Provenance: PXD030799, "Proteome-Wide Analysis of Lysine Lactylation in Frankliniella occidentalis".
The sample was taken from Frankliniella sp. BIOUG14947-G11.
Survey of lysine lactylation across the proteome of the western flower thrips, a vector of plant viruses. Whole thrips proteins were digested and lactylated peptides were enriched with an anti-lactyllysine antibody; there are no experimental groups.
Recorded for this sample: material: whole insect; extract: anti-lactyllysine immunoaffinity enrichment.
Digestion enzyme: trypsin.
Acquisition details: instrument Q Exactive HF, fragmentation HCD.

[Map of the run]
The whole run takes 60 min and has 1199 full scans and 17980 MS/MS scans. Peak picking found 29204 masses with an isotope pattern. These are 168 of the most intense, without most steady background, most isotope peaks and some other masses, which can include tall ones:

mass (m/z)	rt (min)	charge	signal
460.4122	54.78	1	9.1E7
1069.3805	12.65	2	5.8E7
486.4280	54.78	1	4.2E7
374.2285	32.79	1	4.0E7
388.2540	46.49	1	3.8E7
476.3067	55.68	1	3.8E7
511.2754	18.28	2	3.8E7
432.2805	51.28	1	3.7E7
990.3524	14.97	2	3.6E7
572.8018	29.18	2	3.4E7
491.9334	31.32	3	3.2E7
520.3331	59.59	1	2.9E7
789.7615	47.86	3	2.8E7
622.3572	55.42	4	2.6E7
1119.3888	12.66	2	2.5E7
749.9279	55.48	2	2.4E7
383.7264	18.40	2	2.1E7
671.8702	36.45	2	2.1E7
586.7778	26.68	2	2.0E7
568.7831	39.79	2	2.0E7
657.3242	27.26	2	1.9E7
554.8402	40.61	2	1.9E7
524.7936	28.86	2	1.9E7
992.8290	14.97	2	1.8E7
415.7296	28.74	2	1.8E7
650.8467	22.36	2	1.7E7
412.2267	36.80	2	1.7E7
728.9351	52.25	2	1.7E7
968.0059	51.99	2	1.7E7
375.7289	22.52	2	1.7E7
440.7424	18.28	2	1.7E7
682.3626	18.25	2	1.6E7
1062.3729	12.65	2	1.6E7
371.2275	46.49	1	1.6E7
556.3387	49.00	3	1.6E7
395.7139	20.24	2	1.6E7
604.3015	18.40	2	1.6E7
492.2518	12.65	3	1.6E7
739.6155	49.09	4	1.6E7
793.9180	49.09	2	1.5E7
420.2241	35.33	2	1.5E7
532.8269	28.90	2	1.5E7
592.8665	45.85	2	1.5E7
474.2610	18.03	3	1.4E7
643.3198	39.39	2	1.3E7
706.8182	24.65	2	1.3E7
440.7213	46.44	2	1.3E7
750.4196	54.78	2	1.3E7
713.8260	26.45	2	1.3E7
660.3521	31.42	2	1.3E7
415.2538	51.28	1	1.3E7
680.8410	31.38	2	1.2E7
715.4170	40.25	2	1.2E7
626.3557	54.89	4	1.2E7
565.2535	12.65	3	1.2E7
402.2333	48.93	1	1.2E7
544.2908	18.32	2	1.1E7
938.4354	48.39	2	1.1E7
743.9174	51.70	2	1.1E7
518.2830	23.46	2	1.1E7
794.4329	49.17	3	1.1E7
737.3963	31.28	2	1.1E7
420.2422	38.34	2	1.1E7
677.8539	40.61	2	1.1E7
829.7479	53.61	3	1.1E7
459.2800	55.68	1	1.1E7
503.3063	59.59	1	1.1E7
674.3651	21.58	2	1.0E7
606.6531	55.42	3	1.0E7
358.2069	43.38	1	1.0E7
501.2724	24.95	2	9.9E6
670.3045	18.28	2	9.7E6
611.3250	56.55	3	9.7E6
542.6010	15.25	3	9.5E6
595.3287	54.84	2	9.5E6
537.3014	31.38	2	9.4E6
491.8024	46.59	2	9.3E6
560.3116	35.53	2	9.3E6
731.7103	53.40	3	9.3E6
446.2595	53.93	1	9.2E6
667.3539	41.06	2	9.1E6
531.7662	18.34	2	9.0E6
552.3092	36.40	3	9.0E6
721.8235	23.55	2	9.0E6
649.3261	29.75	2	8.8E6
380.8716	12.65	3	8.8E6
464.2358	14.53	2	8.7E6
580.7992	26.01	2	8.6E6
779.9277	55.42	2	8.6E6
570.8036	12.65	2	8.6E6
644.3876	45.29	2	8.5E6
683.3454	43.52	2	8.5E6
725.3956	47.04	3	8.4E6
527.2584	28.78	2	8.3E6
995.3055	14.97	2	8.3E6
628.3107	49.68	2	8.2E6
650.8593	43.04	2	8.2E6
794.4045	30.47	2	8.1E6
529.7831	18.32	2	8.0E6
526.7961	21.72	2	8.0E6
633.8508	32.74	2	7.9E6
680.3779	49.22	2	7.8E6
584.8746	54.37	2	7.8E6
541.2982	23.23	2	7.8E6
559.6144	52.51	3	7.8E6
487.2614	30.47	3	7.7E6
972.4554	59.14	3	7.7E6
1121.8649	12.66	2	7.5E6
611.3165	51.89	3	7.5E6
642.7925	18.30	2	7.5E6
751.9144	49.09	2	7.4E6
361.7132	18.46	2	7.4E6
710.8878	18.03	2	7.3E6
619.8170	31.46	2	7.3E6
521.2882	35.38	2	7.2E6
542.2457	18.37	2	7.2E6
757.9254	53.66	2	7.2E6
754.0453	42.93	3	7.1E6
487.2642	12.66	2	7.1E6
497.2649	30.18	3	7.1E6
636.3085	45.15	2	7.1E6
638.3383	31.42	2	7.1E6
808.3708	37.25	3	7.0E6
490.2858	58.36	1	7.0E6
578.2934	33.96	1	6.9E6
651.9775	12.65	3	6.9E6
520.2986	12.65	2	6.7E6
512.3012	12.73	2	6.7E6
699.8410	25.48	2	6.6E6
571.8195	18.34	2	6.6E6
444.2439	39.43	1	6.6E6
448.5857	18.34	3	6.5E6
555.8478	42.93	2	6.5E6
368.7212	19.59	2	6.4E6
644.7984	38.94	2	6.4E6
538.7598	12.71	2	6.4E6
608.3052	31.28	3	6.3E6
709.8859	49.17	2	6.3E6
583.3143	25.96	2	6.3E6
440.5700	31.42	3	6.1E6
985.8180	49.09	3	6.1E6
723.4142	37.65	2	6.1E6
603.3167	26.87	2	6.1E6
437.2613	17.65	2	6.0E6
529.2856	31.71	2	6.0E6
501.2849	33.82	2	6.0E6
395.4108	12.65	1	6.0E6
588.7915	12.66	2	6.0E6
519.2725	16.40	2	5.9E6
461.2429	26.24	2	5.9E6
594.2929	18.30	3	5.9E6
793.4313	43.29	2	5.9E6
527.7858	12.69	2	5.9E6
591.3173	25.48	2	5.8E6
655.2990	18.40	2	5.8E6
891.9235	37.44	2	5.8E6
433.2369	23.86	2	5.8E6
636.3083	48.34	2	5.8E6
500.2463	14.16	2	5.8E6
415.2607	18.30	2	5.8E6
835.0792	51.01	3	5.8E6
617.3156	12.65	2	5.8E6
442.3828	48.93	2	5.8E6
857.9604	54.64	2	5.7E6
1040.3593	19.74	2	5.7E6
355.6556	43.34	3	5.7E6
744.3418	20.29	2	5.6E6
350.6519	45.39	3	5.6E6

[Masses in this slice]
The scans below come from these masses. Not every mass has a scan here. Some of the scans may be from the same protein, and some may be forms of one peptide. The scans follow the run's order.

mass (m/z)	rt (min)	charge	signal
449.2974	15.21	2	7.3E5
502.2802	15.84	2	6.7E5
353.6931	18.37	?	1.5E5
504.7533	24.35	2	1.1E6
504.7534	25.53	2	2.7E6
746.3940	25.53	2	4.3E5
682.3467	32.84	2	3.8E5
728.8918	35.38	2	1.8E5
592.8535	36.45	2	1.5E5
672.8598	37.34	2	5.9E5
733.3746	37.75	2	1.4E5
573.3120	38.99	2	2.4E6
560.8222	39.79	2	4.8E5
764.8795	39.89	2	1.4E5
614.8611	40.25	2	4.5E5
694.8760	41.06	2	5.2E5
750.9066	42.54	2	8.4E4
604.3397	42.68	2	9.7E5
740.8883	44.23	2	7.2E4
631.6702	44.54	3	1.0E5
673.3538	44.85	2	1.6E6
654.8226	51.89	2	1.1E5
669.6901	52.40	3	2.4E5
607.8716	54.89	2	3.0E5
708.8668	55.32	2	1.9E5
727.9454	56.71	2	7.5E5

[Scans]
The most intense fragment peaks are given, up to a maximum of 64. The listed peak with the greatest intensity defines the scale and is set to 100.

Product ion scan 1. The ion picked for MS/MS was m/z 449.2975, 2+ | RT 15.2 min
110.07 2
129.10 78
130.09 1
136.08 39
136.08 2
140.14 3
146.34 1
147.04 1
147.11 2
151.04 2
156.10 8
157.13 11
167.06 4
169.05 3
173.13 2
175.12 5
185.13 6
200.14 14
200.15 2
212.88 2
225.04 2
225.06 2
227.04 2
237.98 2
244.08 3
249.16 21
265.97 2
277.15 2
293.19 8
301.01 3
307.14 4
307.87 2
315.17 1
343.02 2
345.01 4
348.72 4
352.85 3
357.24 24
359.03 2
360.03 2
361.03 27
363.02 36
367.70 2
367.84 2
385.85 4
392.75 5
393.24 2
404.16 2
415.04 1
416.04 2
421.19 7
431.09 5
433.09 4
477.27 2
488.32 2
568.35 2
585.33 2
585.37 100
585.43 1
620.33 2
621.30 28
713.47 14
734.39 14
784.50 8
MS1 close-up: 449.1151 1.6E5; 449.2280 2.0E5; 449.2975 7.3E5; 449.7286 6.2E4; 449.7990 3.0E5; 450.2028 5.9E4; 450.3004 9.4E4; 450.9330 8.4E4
Fragment ions: 157.13 [a2+] | 175.12 [y1+] | 185.13 [b2+] | 293.19 [y4++] | 348.72 [y5-NH3++] | 357.24 [y5++] | 392.75 [y6++] | 488.32 [y3+] | 568.35 [y4-NH3+] | 585.37 [y4+] | 713.47 [y5+] | 784.50 [y6+]
Peptide call: LAKPK(+72.02)LR
P(correct): 0.90
Other possibilities: none
Protein: Cytochrome c oxidase subunit 6C (KUF71_004954, A0AAE1HZI2, Frankliniella fusca)

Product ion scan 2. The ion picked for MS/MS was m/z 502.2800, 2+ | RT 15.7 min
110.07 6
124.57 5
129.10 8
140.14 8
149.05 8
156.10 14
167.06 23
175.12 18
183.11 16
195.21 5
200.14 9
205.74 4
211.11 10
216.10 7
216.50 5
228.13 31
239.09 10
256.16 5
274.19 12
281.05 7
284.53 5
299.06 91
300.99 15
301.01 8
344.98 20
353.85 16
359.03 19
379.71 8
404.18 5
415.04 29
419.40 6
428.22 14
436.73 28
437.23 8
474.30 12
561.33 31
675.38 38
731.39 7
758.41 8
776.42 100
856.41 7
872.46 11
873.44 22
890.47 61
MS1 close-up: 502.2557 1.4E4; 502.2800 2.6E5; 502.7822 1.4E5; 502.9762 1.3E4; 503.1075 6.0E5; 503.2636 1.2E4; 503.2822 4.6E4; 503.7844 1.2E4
Fragment ions: 175.12 [y1+] | 200.14 [a2+] | 211.11 [b2-NH3+] | 216.10 [int. NT] | 228.13 [b2+] | 274.19 [y2+] | 379.71 [y6-H2O++] | 436.73 [y7-H2O++] | 437.23 [y7-NH3++] | 474.30 [y3+] | 561.33 [y4+] | 675.38 [y5+] | 758.41 [y6-H2O+] | 776.42 [y6+] | 872.46 [y7-H2O+] | 873.44 [y7-NH3+] | 890.47 [y7+]
Peptide call: INTNSK(+72.02)VR
P(correct): 0.90
Other possibilities: none
Protein: Malate dehydrogenase (LOC113208789, A0A6J1STB9, Frankliniella occidentalis)

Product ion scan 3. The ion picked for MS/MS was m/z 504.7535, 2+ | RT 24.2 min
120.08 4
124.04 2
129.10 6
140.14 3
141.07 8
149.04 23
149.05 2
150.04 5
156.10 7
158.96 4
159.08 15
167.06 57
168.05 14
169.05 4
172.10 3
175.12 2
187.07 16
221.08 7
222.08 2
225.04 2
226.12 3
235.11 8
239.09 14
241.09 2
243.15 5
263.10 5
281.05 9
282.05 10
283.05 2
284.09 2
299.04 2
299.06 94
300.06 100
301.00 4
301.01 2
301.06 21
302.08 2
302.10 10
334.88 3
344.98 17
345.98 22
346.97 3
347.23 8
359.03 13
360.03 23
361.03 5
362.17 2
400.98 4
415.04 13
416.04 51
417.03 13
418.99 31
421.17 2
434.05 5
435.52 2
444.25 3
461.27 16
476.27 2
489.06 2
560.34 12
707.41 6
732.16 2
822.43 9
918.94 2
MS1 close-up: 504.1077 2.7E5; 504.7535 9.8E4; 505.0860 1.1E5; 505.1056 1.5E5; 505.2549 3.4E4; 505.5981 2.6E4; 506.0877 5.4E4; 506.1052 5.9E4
Fragment ions: 120.08 [immonium F] | 129.10 [y1-H2O+] | 159.08 [a2+] | 187.07 [b2+] | 284.09 [b3-H2O+] | 302.10 [b3+] | 347.23 [y2+] | 444.25 [y3-NH3+] | 461.27 [y3+] | 560.34 [y4+] | 707.41 [y5+] | 822.43 [y6+]
Peptide call: GEDFVNK(+72.02)K
P(correct): 0.40
Other possibilities: something unlisted - 0.60
Protein: Malate dehydrogenase (LOC113208789, A0A6J1STB9, Frankliniella occidentalis), if the peptide is right

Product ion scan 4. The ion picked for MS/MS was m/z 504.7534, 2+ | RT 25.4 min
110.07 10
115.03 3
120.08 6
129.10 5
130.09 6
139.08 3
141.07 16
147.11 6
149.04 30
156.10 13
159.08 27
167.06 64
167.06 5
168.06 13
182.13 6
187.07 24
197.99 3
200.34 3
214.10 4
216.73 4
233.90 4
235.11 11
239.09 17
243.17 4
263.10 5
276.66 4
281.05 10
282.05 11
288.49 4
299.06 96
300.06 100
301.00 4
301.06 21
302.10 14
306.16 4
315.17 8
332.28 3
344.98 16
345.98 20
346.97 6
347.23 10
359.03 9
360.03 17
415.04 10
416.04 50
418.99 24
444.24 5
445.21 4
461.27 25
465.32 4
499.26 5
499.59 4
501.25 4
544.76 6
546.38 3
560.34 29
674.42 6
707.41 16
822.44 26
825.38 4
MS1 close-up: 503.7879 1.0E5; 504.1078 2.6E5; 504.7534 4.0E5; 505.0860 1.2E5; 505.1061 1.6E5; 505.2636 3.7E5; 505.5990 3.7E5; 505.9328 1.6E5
Fragment ions: 120.08 [immonium F] | 129.10 [y1-H2O+] | 130.09 [y1-NH3+] | 147.11 [y1+] | 159.08 [a2+] | 187.07 [b2+] | 302.10 [b3+] | 347.23 [y2+] | 444.24 [y3-NH3+] | 461.27 [y3+] | 560.34 [y4+] | 707.41 [y5+] | 822.44 [y6+]
Peptide call: GEDFVNK(+72.02)K
P(correct): 0.90
Other possibilities: none
Protein: Malate dehydrogenase (LOC113208789, A0A6J1STB9, Frankliniella occidentalis)

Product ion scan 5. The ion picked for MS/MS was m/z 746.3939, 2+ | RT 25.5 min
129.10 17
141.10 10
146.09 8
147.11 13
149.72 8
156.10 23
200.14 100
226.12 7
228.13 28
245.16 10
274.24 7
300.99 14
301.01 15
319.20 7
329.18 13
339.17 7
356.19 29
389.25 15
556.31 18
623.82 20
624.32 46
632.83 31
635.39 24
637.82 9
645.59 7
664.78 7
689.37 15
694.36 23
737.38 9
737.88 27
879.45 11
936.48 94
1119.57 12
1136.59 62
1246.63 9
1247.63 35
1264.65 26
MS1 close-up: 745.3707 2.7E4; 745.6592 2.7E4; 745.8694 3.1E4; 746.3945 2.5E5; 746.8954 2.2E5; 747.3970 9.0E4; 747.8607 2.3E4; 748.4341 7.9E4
Fragment ions: 129.10 [y1-H2O+] | 147.11 [y1+] | 200.14 [a2+] | 228.13 [b2+] | 329.18 [int. QK(+72.02)] | 339.17 [b3-NH3+] | 356.19 [b3+] | 389.25 [y3+] | 556.31 [b4+] | 623.82 [y10-H2O++] | 624.32 [y10-NH3++] | 632.83 [y10++] | 635.39 [y5+] | 689.37 [y11++] | 737.88 [parent-NH3++] | 879.45 [y7+] | 936.48 [y8+] | 1119.57 [y9-NH3+] | 1136.59 [y9+] | 1246.63 [y10-H2O+] | 1247.63 [y10-NH3+] | 1264.65 [y10+]
Peptide call: NIQK(+72.02)GEDFVNKK
P(correct): 0.90
Other possibilities: none
Protein: Malate dehydrogenase (LOC113208789, A0A6J1STB9, Frankliniella occidentalis)

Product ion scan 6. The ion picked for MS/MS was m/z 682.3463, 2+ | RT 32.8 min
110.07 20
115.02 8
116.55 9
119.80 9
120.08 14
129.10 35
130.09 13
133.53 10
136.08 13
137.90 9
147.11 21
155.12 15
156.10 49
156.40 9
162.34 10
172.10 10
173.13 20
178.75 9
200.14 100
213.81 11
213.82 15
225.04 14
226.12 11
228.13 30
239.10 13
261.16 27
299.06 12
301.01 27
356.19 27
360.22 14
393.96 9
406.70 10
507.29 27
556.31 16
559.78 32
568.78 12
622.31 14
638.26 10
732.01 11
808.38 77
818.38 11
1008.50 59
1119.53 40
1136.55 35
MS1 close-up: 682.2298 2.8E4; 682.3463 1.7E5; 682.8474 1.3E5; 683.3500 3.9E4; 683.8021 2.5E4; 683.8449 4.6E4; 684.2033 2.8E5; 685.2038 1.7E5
Compared with scan 5, the neutral mass is about 128.10 Da lighter. The peaks in common include that scan's b2+, b3+, b4+ and y1+. Moved by the same mass: that scan's y3+ to 261.16 (y2+ here), y5+ to 507.29 (y4+ here), y8+ to 808.38 (y7+ here), y9+ to 1008.50 (y8+ here), y10+ to 1136.55 (y9+ here).
Fragment ions: 120.08 [immonium F] | 129.10 [y1-H2O+] | 130.09 [y1-NH3+] | 147.11 [y1+] | 200.14 [a2+] | 228.13 [b2+] | 261.16 [y2+] | 356.19 [b3+] | 360.22 [y3+] | 507.29 [y4+] | 556.31 [b4+] | 559.78 [y9-H2O++] | 568.78 [y9++] | 622.31 [y5+] | 808.38 [y7+] | 1008.50 [y8+] | 1119.53 [y9-NH3+] | 1136.55 [y9+]
Peptide call: NIQK(+72.02)GEDFVNK
P(correct): 0.90
Other possibilities: none
Protein: Malate dehydrogenase (LOC113208789, A0A6J1STB9, Frankliniella occidentalis)

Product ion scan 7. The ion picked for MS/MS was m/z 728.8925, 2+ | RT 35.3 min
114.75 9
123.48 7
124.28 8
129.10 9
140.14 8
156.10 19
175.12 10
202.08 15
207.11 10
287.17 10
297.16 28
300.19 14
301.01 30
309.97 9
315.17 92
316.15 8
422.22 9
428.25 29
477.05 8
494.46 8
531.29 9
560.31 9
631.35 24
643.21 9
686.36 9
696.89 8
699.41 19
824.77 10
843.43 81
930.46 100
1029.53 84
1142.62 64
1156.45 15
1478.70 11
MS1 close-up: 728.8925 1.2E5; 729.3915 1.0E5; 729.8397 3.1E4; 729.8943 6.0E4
Fragment ions: 175.12 [y1+] | 202.08 [b2+] | 287.17 [a3+] | 297.16 [b3-H2O+] | 300.19 [int. IVS] | 315.17 [b3+] | 422.22 [y8++] | 428.25 [b4+] | 560.31 [y5+] | 631.35 [y6+] | 843.43 [y8+] | 930.46 [y9+] | 1029.53 [y10+] | 1142.62 [y11+]
Peptide call: NSIIVSPDAGGAK(+72.02)R
P(correct): 0.85
Other possibilities: something unlisted - 0.15
Protein: ribose-phosphate diphosphokinase (LOC113209888, A0A6J1SYA9, Frankliniella occidentalis)

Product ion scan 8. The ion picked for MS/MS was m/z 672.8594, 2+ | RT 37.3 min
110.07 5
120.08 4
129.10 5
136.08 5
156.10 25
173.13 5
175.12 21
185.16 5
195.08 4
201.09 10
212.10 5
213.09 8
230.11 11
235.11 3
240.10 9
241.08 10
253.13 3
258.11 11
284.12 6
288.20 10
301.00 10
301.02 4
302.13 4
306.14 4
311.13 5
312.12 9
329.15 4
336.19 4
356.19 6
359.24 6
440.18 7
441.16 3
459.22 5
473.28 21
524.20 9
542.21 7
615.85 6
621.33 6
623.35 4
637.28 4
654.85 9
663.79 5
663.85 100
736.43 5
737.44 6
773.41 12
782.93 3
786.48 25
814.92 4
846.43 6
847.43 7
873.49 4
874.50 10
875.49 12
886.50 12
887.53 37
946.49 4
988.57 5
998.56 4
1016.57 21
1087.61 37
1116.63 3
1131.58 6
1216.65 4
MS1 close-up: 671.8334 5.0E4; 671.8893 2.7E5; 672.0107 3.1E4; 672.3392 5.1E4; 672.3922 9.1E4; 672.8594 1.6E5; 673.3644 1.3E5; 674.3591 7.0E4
Fragment ions: 175.12 [y1+] | 201.09 [int. EA] | 230.11 [a2+] | 240.10 [b2-H2O+] | 241.08 [b2-NH3+] | 258.11 [b2+] | 284.12 [int. AET-H2O] | 288.20 [y2+] | 302.13 [int. AET] | 311.13 [b3-H2O+] | 312.12 [b3-NH3+] | 329.15 [b3+] | 359.24 [y3+] | 440.18 [b4-H2O+] | 441.16 [b4-NH3+] | 473.28 [y4+] | 542.21 [b5-NH3+] | 663.85 [parent-H2O++] | 786.48 [y6+] | 887.53 [y7+] | 998.56 [y8-H2O+] | 1016.57 [y8+] | 1087.61 [y9+] | 1216.65 [y10+]
Peptide call: QEAETLK(+72.02)NAIR
P(correct): 0.90
Other possibilities: none
Protein: Guanine nucleotide-binding protein G(I)/G(S)/G(T) subunit beta-1 (LOC113211925, A0A6J1SYC4, Frankliniella occidentalis)

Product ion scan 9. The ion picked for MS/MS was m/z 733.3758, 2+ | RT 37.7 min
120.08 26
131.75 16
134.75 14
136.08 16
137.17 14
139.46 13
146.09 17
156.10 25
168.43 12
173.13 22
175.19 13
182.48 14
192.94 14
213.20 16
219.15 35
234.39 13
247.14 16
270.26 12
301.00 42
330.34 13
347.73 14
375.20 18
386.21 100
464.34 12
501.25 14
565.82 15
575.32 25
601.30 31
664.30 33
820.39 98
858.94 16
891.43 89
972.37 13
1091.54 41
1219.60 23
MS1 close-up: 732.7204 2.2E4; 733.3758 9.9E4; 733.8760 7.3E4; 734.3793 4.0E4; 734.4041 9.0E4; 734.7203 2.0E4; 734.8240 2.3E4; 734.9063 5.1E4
Fragment ions: 120.08 [immonium F] | 136.08 [immonium Y] | 219.15 [a2+] | 247.14 [b2+] | 375.20 [b3+] | 386.21 [y3+] | 501.25 [y4+] | 575.32 [b4+] | 601.30 [y10-H2O++] | 664.30 [y5+] | 820.39 [y7+] | 891.43 [y8+] | 1091.54 [y9+] | 1219.60 [y10+]
Peptide call: VFQK(+72.02)AGVYDPNR
P(correct): 0.90
Other possibilities: none
Protein: Malate dehydrogenase (LOC113208789, A0A6J1STB9, Frankliniella occidentalis)

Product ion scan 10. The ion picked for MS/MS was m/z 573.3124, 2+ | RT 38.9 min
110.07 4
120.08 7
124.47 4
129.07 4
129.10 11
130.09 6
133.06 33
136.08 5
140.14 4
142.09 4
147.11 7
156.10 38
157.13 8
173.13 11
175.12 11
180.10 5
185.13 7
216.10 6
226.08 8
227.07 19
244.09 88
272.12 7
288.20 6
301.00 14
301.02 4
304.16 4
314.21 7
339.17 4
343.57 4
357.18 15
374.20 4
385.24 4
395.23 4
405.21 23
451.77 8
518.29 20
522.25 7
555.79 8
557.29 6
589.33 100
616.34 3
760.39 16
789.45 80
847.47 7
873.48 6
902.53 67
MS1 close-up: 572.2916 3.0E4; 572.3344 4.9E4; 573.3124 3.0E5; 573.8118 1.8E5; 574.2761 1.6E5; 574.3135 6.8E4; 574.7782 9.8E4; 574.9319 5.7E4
Fragment ions: 157.13 [int. AL-CO] | 175.12 [y1+] | 185.13 [int. AL] | 216.10 [a2+] | 226.08 [b2-H2O+] | 227.07 [b2-NH3+] | 244.09 [b2+] | 304.16 [y2+] | 314.21 [int. LK(+72.02)] | 339.17 [b3-H2O+] | 357.18 [b3+] | 385.24 [int. LK(+72.02)A] | 395.23 [y6++] | 405.21 [y3+] | 451.77 [y7++] | 518.29 [y4+] | 557.29 [b4+] | 589.33 [y5+] | 789.45 [y6+] | 902.53 [y7+]
Peptide call: DQLK(+72.02)ALTER
P(correct): 0.90
Other possibilities: none
Protein: Malate dehydrogenase (LOC113208789, A0A6J1STB9, Frankliniella occidentalis)

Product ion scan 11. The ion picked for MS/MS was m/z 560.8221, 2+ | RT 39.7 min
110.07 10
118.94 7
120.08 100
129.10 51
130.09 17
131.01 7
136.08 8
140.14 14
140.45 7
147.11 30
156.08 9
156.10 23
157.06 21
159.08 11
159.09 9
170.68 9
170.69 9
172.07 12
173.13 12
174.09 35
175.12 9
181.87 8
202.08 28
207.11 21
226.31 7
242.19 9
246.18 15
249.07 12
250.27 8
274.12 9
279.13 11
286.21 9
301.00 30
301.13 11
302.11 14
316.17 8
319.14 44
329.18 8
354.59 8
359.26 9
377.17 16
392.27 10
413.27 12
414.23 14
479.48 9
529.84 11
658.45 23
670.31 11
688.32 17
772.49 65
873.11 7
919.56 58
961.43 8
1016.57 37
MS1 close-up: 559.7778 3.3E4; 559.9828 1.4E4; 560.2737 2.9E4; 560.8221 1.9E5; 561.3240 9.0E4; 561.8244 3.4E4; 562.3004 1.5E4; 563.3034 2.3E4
Fragment ions: 120.08 [immonium F] | 129.10 [y1-H2O+] | 130.09 [y1-NH3+] | 147.11 [y1+] | 174.09 [a2+] | 202.08 [b2+] | 246.18 [y2+] | 359.26 [y3+] | 413.27 [int. VK(+72.02)I] | 414.23 [int. NVK(+72.02)] | 658.45 [y5+] | 772.49 [y6+] | 919.56 [y7+]
Peptide call: NSFNVK(+72.02)IVK
P(correct): 0.90
Other possibilities: none
Protein: Large ribosomal subunit protein bL12m (LOC113209162, A0A6J1SNI0, Frankliniella occidentalis)

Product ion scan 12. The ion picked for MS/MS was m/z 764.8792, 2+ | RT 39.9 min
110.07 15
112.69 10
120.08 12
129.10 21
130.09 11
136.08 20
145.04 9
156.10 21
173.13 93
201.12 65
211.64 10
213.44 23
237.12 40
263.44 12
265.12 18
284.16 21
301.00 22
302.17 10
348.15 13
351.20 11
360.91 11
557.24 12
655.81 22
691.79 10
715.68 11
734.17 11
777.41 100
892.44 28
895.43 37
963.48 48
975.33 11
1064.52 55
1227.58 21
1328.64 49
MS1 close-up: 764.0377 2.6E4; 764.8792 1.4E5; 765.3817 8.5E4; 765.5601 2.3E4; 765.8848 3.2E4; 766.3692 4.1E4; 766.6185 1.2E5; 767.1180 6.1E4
Fragment ions: 120.08 [immonium F] | 129.10 [y1-H2O+] | 130.09 [y1-NH3+] | 136.08 [immonium Y] | 173.13 [a2+] | 201.12 [b2+] | 237.12 [int. TY-CO] | 265.12 [int. TY] | 284.16 [b3-H2O+] | 302.17 [b3+] | 351.20 [y3+] | 655.81 [y11-H2O++] | 777.41 [y6+] | 892.44 [y7+] | 963.48 [y8+] | 1064.52 [y9+] | 1227.58 [y10+] | 1328.64 [y11+]
Peptide call: TVTYTADPK(+72.02)EGFK
P(correct): 0.90
Other possibilities: none
Protein: Cuticle protein (LOC113218378, A0A9C6XSI4, Frankliniella occidentalis)

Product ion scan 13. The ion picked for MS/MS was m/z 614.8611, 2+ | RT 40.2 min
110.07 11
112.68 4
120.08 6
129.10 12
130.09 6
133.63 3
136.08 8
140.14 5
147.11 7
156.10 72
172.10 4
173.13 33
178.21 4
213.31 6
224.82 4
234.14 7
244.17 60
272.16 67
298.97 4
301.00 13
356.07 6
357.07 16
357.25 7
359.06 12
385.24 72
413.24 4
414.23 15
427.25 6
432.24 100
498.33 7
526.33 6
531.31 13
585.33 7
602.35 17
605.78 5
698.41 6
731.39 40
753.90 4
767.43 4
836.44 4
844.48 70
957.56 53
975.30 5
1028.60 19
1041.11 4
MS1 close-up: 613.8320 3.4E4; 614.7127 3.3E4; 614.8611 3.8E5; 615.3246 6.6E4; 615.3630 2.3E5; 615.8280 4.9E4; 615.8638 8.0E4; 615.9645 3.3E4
Fragment ions: 129.10 [y1-H2O+] | 130.09 [y1-NH3+] | 147.11 [y1+] | 173.13 [a1+] | 234.14 [y2+] | 244.17 [a2+] | 272.16 [b2+] | 357.25 [a3+] | 385.24 [b3+] | 413.24 [int. LEAV] | 414.23 [y4-H2O+] | 427.25 [int. AILE] | 432.24 [y4+] | 498.33 [b4+] | 531.31 [y5+] | 585.33 [y6-NH3+] | 602.35 [y6+] | 698.41 [b6+] | 731.39 [y7+] | 844.48 [y8+] | 957.56 [y9+] | 1028.60 [y10+]
Peptide call: K(+72.02)AILEAVPTSK
P(correct): 0.90
Other possibilities: none
Protein: Adenylate kinase isoenzyme 1 isoform X1 (LOC113202702, A0A6J1RVJ5, Frankliniella occidentalis)

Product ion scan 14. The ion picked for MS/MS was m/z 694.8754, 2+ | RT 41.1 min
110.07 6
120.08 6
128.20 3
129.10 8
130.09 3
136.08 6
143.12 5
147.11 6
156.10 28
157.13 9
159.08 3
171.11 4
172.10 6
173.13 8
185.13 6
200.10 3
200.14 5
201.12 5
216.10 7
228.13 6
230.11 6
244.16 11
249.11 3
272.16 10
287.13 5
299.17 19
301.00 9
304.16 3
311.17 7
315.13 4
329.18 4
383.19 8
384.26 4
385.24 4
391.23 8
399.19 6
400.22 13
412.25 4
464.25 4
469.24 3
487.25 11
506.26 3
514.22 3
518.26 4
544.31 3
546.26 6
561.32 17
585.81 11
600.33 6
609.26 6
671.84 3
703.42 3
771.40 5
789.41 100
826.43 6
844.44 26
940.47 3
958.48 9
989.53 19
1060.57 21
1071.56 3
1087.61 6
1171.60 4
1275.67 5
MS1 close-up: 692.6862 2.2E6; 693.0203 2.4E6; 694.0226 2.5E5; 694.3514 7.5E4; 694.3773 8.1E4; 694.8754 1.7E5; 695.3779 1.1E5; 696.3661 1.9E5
Fragment ions: 120.08 [immonium F] | 129.10 [y1-H2O+] | 130.09 [y1-NH3+] | 147.11 [y1+] | 173.13 [a2+] | 200.10 [int. QA] | 201.12 [b2+] | 216.10 [int. SQ] | 244.16 [y2+] | 272.16 [int. AK(+72.02)] | 287.13 [int. SQA] | 311.17 [b3-H2O+] | 329.18 [b3+] | 383.19 [b4-NH3+] | 391.23 [y3+] | 399.19 [int. PSVD] | 400.22 [b4+] | 487.25 [int. SQAK(+72.02)] | 506.26 [y4+] | 546.26 [int. PSVDF] | 585.81 [y10-H2O++] | 600.33 [b5+] | 771.40 [y7-H2O+] | 789.41 [y7+] | 989.53 [y8+] | 1060.57 [y9+] | 1171.60 [y10-NH3+] | 1275.67 [y11+]
Peptide call: ISQAK(+72.02)PSVDFPK
P(correct): 0.90
Other possibilities: none
Protein: Malate dehydrogenase (LOC113208789, A0A6J1STB9, Frankliniella occidentalis)

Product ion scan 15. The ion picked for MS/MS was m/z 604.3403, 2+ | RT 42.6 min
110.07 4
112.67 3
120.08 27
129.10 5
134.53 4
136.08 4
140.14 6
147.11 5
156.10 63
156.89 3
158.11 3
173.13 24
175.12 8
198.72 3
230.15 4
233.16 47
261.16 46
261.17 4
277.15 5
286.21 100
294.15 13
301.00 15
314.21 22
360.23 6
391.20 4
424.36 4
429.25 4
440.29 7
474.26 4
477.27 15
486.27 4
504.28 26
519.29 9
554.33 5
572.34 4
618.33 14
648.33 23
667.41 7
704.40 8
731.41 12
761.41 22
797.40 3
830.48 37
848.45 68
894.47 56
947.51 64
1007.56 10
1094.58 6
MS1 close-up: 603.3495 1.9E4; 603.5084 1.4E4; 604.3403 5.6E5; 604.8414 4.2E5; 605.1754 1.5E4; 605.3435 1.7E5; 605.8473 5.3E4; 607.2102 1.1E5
Fragment ions: 129.10 [y1-H2O+] | 136.08 [immonium Y] | 147.11 [y1+] | 173.13 [a1+] | 230.15 [y2-CH4SO+] | 286.21 [a2+] | 294.15 [y2+] | 314.21 [b2+] | 391.20 [int. YLN] | 440.29 [y4-CH4SO+] | 477.27 [b3+] | 486.27 [y4-H2O+] | 504.28 [y4+] | 554.33 [y5-CH4SO+] | 572.34 [b4-H2O+] | 618.33 [y5+] | 667.41 [y6-CH4SO+] | 704.40 [b5+] | 731.41 [y6+] | 830.48 [y7-CH4SO+] | 894.47 [y7+] | 1007.56 [y8+]
Peptide call: K(+72.02)IYLNPIM(+15.99)K
P(correct): 0.90
Other possibilities: none
Protein: Cytochrome b (CYTB, A0A0D3M088, Frankliniella occidentalis)

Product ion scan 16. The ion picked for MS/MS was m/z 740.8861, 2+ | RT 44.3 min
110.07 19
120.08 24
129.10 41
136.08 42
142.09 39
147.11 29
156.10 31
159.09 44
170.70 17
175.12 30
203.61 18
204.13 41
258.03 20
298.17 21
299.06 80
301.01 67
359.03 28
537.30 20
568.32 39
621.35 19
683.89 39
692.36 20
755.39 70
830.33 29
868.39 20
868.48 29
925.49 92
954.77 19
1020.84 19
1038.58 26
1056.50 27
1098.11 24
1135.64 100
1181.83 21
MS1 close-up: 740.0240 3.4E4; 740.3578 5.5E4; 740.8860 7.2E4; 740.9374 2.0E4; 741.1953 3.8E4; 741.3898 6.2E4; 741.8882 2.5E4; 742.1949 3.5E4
Fragment ions: 120.08 [immonium F] | 129.10 [y1-H2O+] | 147.11 [y1+] | 568.32 [y10++] | 755.39 [y6+] | 868.48 [y7+] | 925.49 [y8+] | 1038.58 [y9+] | 1135.64 [y10+]
Peptide call: GSSNPLGISSK(+72.02)SFK
P(correct): 0.35
Other possibilities: something unlisted - 0.65
Protein: Cytochrome b (CYTB, A0A0D3M088, Frankliniella occidentalis), if the peptide is right

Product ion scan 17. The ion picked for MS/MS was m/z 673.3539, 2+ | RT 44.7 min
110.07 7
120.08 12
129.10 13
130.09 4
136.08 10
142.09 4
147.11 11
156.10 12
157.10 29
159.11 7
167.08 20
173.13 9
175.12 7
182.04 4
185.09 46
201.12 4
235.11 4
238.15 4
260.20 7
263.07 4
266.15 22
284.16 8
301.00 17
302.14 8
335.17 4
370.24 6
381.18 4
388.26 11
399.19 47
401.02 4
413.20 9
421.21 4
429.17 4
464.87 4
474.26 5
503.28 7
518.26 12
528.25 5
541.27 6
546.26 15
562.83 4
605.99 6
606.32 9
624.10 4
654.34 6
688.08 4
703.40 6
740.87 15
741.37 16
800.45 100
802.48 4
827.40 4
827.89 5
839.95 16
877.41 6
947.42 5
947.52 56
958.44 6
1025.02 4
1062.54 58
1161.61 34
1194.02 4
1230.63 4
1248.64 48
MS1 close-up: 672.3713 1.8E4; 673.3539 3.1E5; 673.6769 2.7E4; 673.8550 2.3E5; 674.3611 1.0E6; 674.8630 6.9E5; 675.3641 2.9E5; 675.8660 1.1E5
Fragment ions: 120.08 [immonium F] | 129.10 [y1-H2O+] | 130.09 [y1-NH3+] | 147.11 [y1+] | 157.10 [a2+] | 167.08 [b2-H2O+] | 185.09 [b2+] | 260.20 [y2+] | 266.15 [b3-H2O+] | 284.16 [b3+] | 302.14 [int. SVD] | 370.24 [y3-H2O+] | 381.18 [b4-H2O+] | 388.26 [y3+] | 399.19 [b4+] | 413.20 [int. PK(+72.02)D] | 474.26 [y7++] | 503.28 [y4+] | 518.26 [a5+] | 528.25 [b5-H2O+] | 541.27 [int. PK(+72.02)DQ] | 546.26 [b5+] | 654.34 [int. PK(+72.02)DQL] | 703.40 [y5+] | 800.45 [y6+] | 947.52 [y7+] | 958.44 [b8+] | 1062.54 [y8+] | 1161.61 [y9+] | 1230.63 [y10-H2O+] | 1248.64 [y10+]
Peptide call: PSVDFPK(+72.02)DQLK
P(correct): 0.90
Other possibilities: none
Protein: Malate dehydrogenase (LOC113208789, A0A6J1STB9, Frankliniella occidentalis)

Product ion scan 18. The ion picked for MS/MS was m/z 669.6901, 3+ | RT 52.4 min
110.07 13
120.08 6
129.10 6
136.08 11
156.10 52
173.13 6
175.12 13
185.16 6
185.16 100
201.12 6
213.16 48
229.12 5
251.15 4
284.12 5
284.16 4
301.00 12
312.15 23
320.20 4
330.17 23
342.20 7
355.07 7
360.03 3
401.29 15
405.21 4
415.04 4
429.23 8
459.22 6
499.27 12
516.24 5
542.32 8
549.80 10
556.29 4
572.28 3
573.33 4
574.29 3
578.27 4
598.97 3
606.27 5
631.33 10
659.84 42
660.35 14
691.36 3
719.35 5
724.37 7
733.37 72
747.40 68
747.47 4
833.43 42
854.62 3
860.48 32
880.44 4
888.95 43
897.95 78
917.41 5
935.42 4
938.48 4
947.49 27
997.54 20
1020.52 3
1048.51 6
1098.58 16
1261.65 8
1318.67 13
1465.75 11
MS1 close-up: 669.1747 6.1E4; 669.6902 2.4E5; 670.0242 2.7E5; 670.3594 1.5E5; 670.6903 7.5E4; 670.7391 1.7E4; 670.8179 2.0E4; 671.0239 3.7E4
Fragment ions: 110.07 [immonium H] | 120.08 [immonium F] | 136.08 [immonium Y] | 173.13 [int. IS-CO] | 175.12 [y1+] | 185.16 [a2+] | 201.12 [int. IS] | 213.16 [b2+] | 229.12 [int. VE] | 251.15 [int. HI] | 312.15 [int. EK(+72.02)-H2O] | 330.17 [int. EK(+72.02)] | 342.20 [b3+] | 401.29 [y3+] | 405.21 [int. K(+72.02)FG] | 429.23 [int. VEK(+72.02)] | 499.27 [y9++] | 542.32 [b4+] | 549.80 [y10++] | 573.33 [y5+] | 574.29 [b9++] | 598.97 [y15+++] | 631.33 [y11++] | 659.84 [y12++] | 724.37 [y13-H2O++] | 733.37 [y13++] | 747.40 [y7+] | 833.43 [y14++] | 860.48 [y8+] | 888.95 [y15-H2O++] | 897.95 [y15++] | 938.48 [y16-H2O++] | 947.49 [y16++] | 997.54 [y9+] | 1098.58 [y10+] | 1261.65 [y11+] | 1318.67 [y12+] | 1465.75 [y13+]
Peptide call: IVEK(+72.02)FGYTHISSGDLLR
P(correct): 0.90
Other possibilities: none
Protein: Adenylate kinase isoenzyme 1 isoform X1 (LOC113202702, A0A6J1RVJ5, Frankliniella occidentalis)

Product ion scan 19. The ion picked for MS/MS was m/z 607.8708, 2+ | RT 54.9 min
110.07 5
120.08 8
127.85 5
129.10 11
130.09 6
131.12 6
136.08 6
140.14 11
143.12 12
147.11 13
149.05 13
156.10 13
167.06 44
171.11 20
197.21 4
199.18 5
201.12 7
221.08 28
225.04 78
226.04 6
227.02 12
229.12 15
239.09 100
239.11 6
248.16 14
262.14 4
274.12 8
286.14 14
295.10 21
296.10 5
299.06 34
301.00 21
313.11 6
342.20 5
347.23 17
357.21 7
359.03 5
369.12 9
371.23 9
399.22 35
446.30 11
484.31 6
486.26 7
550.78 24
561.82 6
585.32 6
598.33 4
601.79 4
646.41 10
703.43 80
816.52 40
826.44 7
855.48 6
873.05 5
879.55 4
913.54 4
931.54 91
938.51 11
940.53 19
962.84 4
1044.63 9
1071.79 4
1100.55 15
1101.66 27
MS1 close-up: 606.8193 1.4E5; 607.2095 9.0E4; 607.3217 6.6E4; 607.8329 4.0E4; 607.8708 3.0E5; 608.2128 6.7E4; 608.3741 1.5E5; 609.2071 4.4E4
Fragment ions: 129.10 [y1-H2O+] | 130.09 [y1-NH3+] | 143.12 [a2+] | 147.11 [y1+] | 171.11 [b2+] | 248.16 [y2+] | 286.14 [int. GID] | 342.20 [int. IDL] | 347.23 [y3+] | 357.21 [int. GK(+72.02)V] | 371.23 [a4+] | 399.22 [b4+] | 446.30 [y4+] | 486.26 [int. DLGK(+72.02)] | 646.41 [y5+] | 703.43 [y6+] | 816.52 [y7+] | 913.54 [y8-H2O+] | 931.54 [y8+] | 1044.63 [y9+] | 1101.66 [y10+]
Peptide call: LGIDLGK(+72.02)VVTK
P(correct): 0.90
Other possibilities: none
Protein: ribose-phosphate diphosphokinase (LOC113209888, A0A6J1SYA9, Frankliniella occidentalis)

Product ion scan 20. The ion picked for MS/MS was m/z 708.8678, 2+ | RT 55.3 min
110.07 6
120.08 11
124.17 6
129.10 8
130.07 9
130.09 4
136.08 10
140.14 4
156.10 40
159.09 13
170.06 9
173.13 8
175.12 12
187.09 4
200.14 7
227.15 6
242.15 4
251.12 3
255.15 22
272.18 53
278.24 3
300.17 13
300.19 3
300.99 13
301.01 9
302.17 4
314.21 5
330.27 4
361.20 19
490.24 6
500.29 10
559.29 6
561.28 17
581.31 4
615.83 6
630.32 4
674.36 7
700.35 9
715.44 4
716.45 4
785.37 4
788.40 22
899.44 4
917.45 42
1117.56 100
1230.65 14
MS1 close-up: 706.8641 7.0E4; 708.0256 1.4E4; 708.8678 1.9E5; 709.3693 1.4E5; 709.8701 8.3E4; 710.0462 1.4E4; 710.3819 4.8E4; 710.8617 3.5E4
Fragment ions: 159.09 [immonium W] | 175.12 [y1+] | 272.18 [a2+] | 300.17 [b2+] | 314.21 [int. IK(+72.02)] | 361.20 [y2+] | 490.24 [y3+] | 500.29 [b3+] | 559.29 [y8++] | 561.28 [y4+] | 615.83 [y9++] | 674.36 [y5+] | 700.35 [parent-NH3++] | 788.40 [y6+] | 899.44 [y7-H2O+] | 917.45 [y7+] | 1117.56 [y8+] | 1230.65 [y9+]
Peptide call: WIK(+72.02)ENIAEWR
P(correct): 0.90
Other possibilities: none
Protein: ribose-phosphate diphosphokinase (LOC113209888, A0A6J1SYA9, Frankliniella occidentalis)

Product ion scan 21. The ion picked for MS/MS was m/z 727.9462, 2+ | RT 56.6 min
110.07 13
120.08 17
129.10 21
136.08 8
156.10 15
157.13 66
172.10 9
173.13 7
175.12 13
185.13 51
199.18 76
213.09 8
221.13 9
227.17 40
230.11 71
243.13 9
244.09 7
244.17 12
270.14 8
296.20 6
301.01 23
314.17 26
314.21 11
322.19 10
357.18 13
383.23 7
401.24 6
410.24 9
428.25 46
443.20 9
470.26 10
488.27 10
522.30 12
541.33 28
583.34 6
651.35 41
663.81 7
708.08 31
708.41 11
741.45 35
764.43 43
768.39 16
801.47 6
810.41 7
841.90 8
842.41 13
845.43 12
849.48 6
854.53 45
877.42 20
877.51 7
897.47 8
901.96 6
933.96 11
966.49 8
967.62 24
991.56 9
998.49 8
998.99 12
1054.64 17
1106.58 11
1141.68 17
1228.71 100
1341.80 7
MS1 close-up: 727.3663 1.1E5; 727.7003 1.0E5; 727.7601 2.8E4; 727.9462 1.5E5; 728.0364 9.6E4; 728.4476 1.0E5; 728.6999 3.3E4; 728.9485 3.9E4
Fragment ions: 129.10 [y1-H2O+] | 199.18 [a2+] | 227.17 [b2+] | 244.17 [y2+] | 296.20 [b3-H2O+] | 314.17 [y3-NH3+] | 314.21 [b3+] | 383.23 [b4-H2O+] | 401.24 [b4+] | 410.24 [y4-H2O+] | 428.25 [y4+] | 470.26 [b5-H2O+] | 488.27 [b5+] | 541.33 [y5+] | 583.34 [b6-H2O+] | 741.45 [y6+] | 854.53 [y7+] | 967.62 [y8+] | 1054.64 [y9+] | 1141.68 [y10+] | 1228.71 [y11+] | 1341.80 [y12+]
Peptide call: ILSSSLIK(+72.02)LPSPK
P(correct): 0.90
Other possibilities: none
Protein: Cytochrome b (CYTB, A0A0D3M088, Frankliniella occidentalis)

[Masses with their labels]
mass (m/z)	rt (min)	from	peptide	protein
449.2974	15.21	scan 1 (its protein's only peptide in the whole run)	LAKPK(+72.02)LR	Cytochrome c oxidase subunit 6C (A0AAE1HZI2) (rests on one peptide)
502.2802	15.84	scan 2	INTNSK(+72.02)VR	Malate dehydrogenase (A0A6J1STB9)
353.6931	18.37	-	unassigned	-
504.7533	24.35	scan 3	GEDFVNK(+72.02)K (only a guess)	Malate dehydrogenase (A0A6J1STB9), if the peptide is right
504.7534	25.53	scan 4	GEDFVNK(+72.02)K	Malate dehydrogenase (A0A6J1STB9)
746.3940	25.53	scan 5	NIQK(+72.02)GEDFVNKK	Malate dehydrogenase (A0A6J1STB9)
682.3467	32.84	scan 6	NIQK(+72.02)GEDFVNK	Malate dehydrogenase (A0A6J1STB9)
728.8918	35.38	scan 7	NSIIVSPDAGGAK(+72.02)R	ribose-phosphate diphosphokinase (A0A6J1SYA9)
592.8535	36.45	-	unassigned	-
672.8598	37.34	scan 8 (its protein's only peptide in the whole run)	QEAETLK(+72.02)NAIR	Guanine nucleotide-binding protein G(I)/G(S)/G(T) subunit beta-1 (A0A6J1SYC4) (rests on one peptide)
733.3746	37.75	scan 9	VFQK(+72.02)AGVYDPNR	Malate dehydrogenase (A0A6J1STB9)
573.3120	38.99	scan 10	DQLK(+72.02)ALTER	Malate dehydrogenase (A0A6J1STB9)
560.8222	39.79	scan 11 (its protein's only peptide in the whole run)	NSFNVK(+72.02)IVK	Large ribosomal subunit protein bL12m (A0A6J1SNI0) (rests on one peptide)
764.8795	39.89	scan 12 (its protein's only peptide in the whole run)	TVTYTADPK(+72.02)EGFK	Cuticle protein (A0A9C6XSI4) (rests on one peptide)
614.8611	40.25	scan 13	K(+72.02)AILEAVPTSK	Adenylate kinase isoenzyme 1 isoform X1 (A0A6J1RVJ5)
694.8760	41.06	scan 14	ISQAK(+72.02)PSVDFPK	Malate dehydrogenase (A0A6J1STB9)
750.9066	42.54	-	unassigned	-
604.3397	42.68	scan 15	K(+72.02)IYLNPIM(+15.99)K	CYTB
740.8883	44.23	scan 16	GSSNPLGISSK(+72.02)SFK (only a guess)	CYTB, if the peptide is right
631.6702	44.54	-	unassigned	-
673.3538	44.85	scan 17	PSVDFPK(+72.02)DQLK	Malate dehydrogenase (A0A6J1STB9)
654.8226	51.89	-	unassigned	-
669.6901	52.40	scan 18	IVEK(+72.02)FGYTHISSGDLLR	Adenylate kinase isoenzyme 1 isoform X1 (A0A6J1RVJ5)
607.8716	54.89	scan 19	LGIDLGK(+72.02)VVTK	ribose-phosphate diphosphokinase (A0A6J1SYA9)
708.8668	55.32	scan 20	WIK(+72.02)ENIAEWR	ribose-phosphate diphosphokinase (A0A6J1SYA9)
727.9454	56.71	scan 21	ILSSSLIK(+72.02)LPSPK	CYTB

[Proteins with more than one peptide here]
- Scans 2, 4, 5, 6, 9, 10, 14 and 17: 8 peptides of Malate dehydrogenase (LOC113208789, A0A6J1STB9, Frankliniella occidentalis). These scans cover residues 75-82, 158-169, 213-233 and 330-341 of its 341 residues. Scan 3 may belong here too.
- Scans 7, 19 and 20: 3 peptides of ribose-phosphate diphosphokinase (LOC113209888, A0A6J1SYA9, Frankliniella occidentalis). These scans cover residues 57-67 and 209-232 of its 373 residues.
- Scans 13 and 18: 2 peptides of Adenylate kinase isoenzyme 1 isoform X1 (LOC113202702, A0A6J1RVJ5, Frankliniella occidentalis). These scans cover residues 84-100 and 134-144 of its 249 residues.
- Scans 15 and 21: 2 peptides of Cytochrome b (CYTB, A0A0D3M088, Frankliniella occidentalis). These scans cover residues 5-26 of its 372 residues. Scan 16 may belong here too.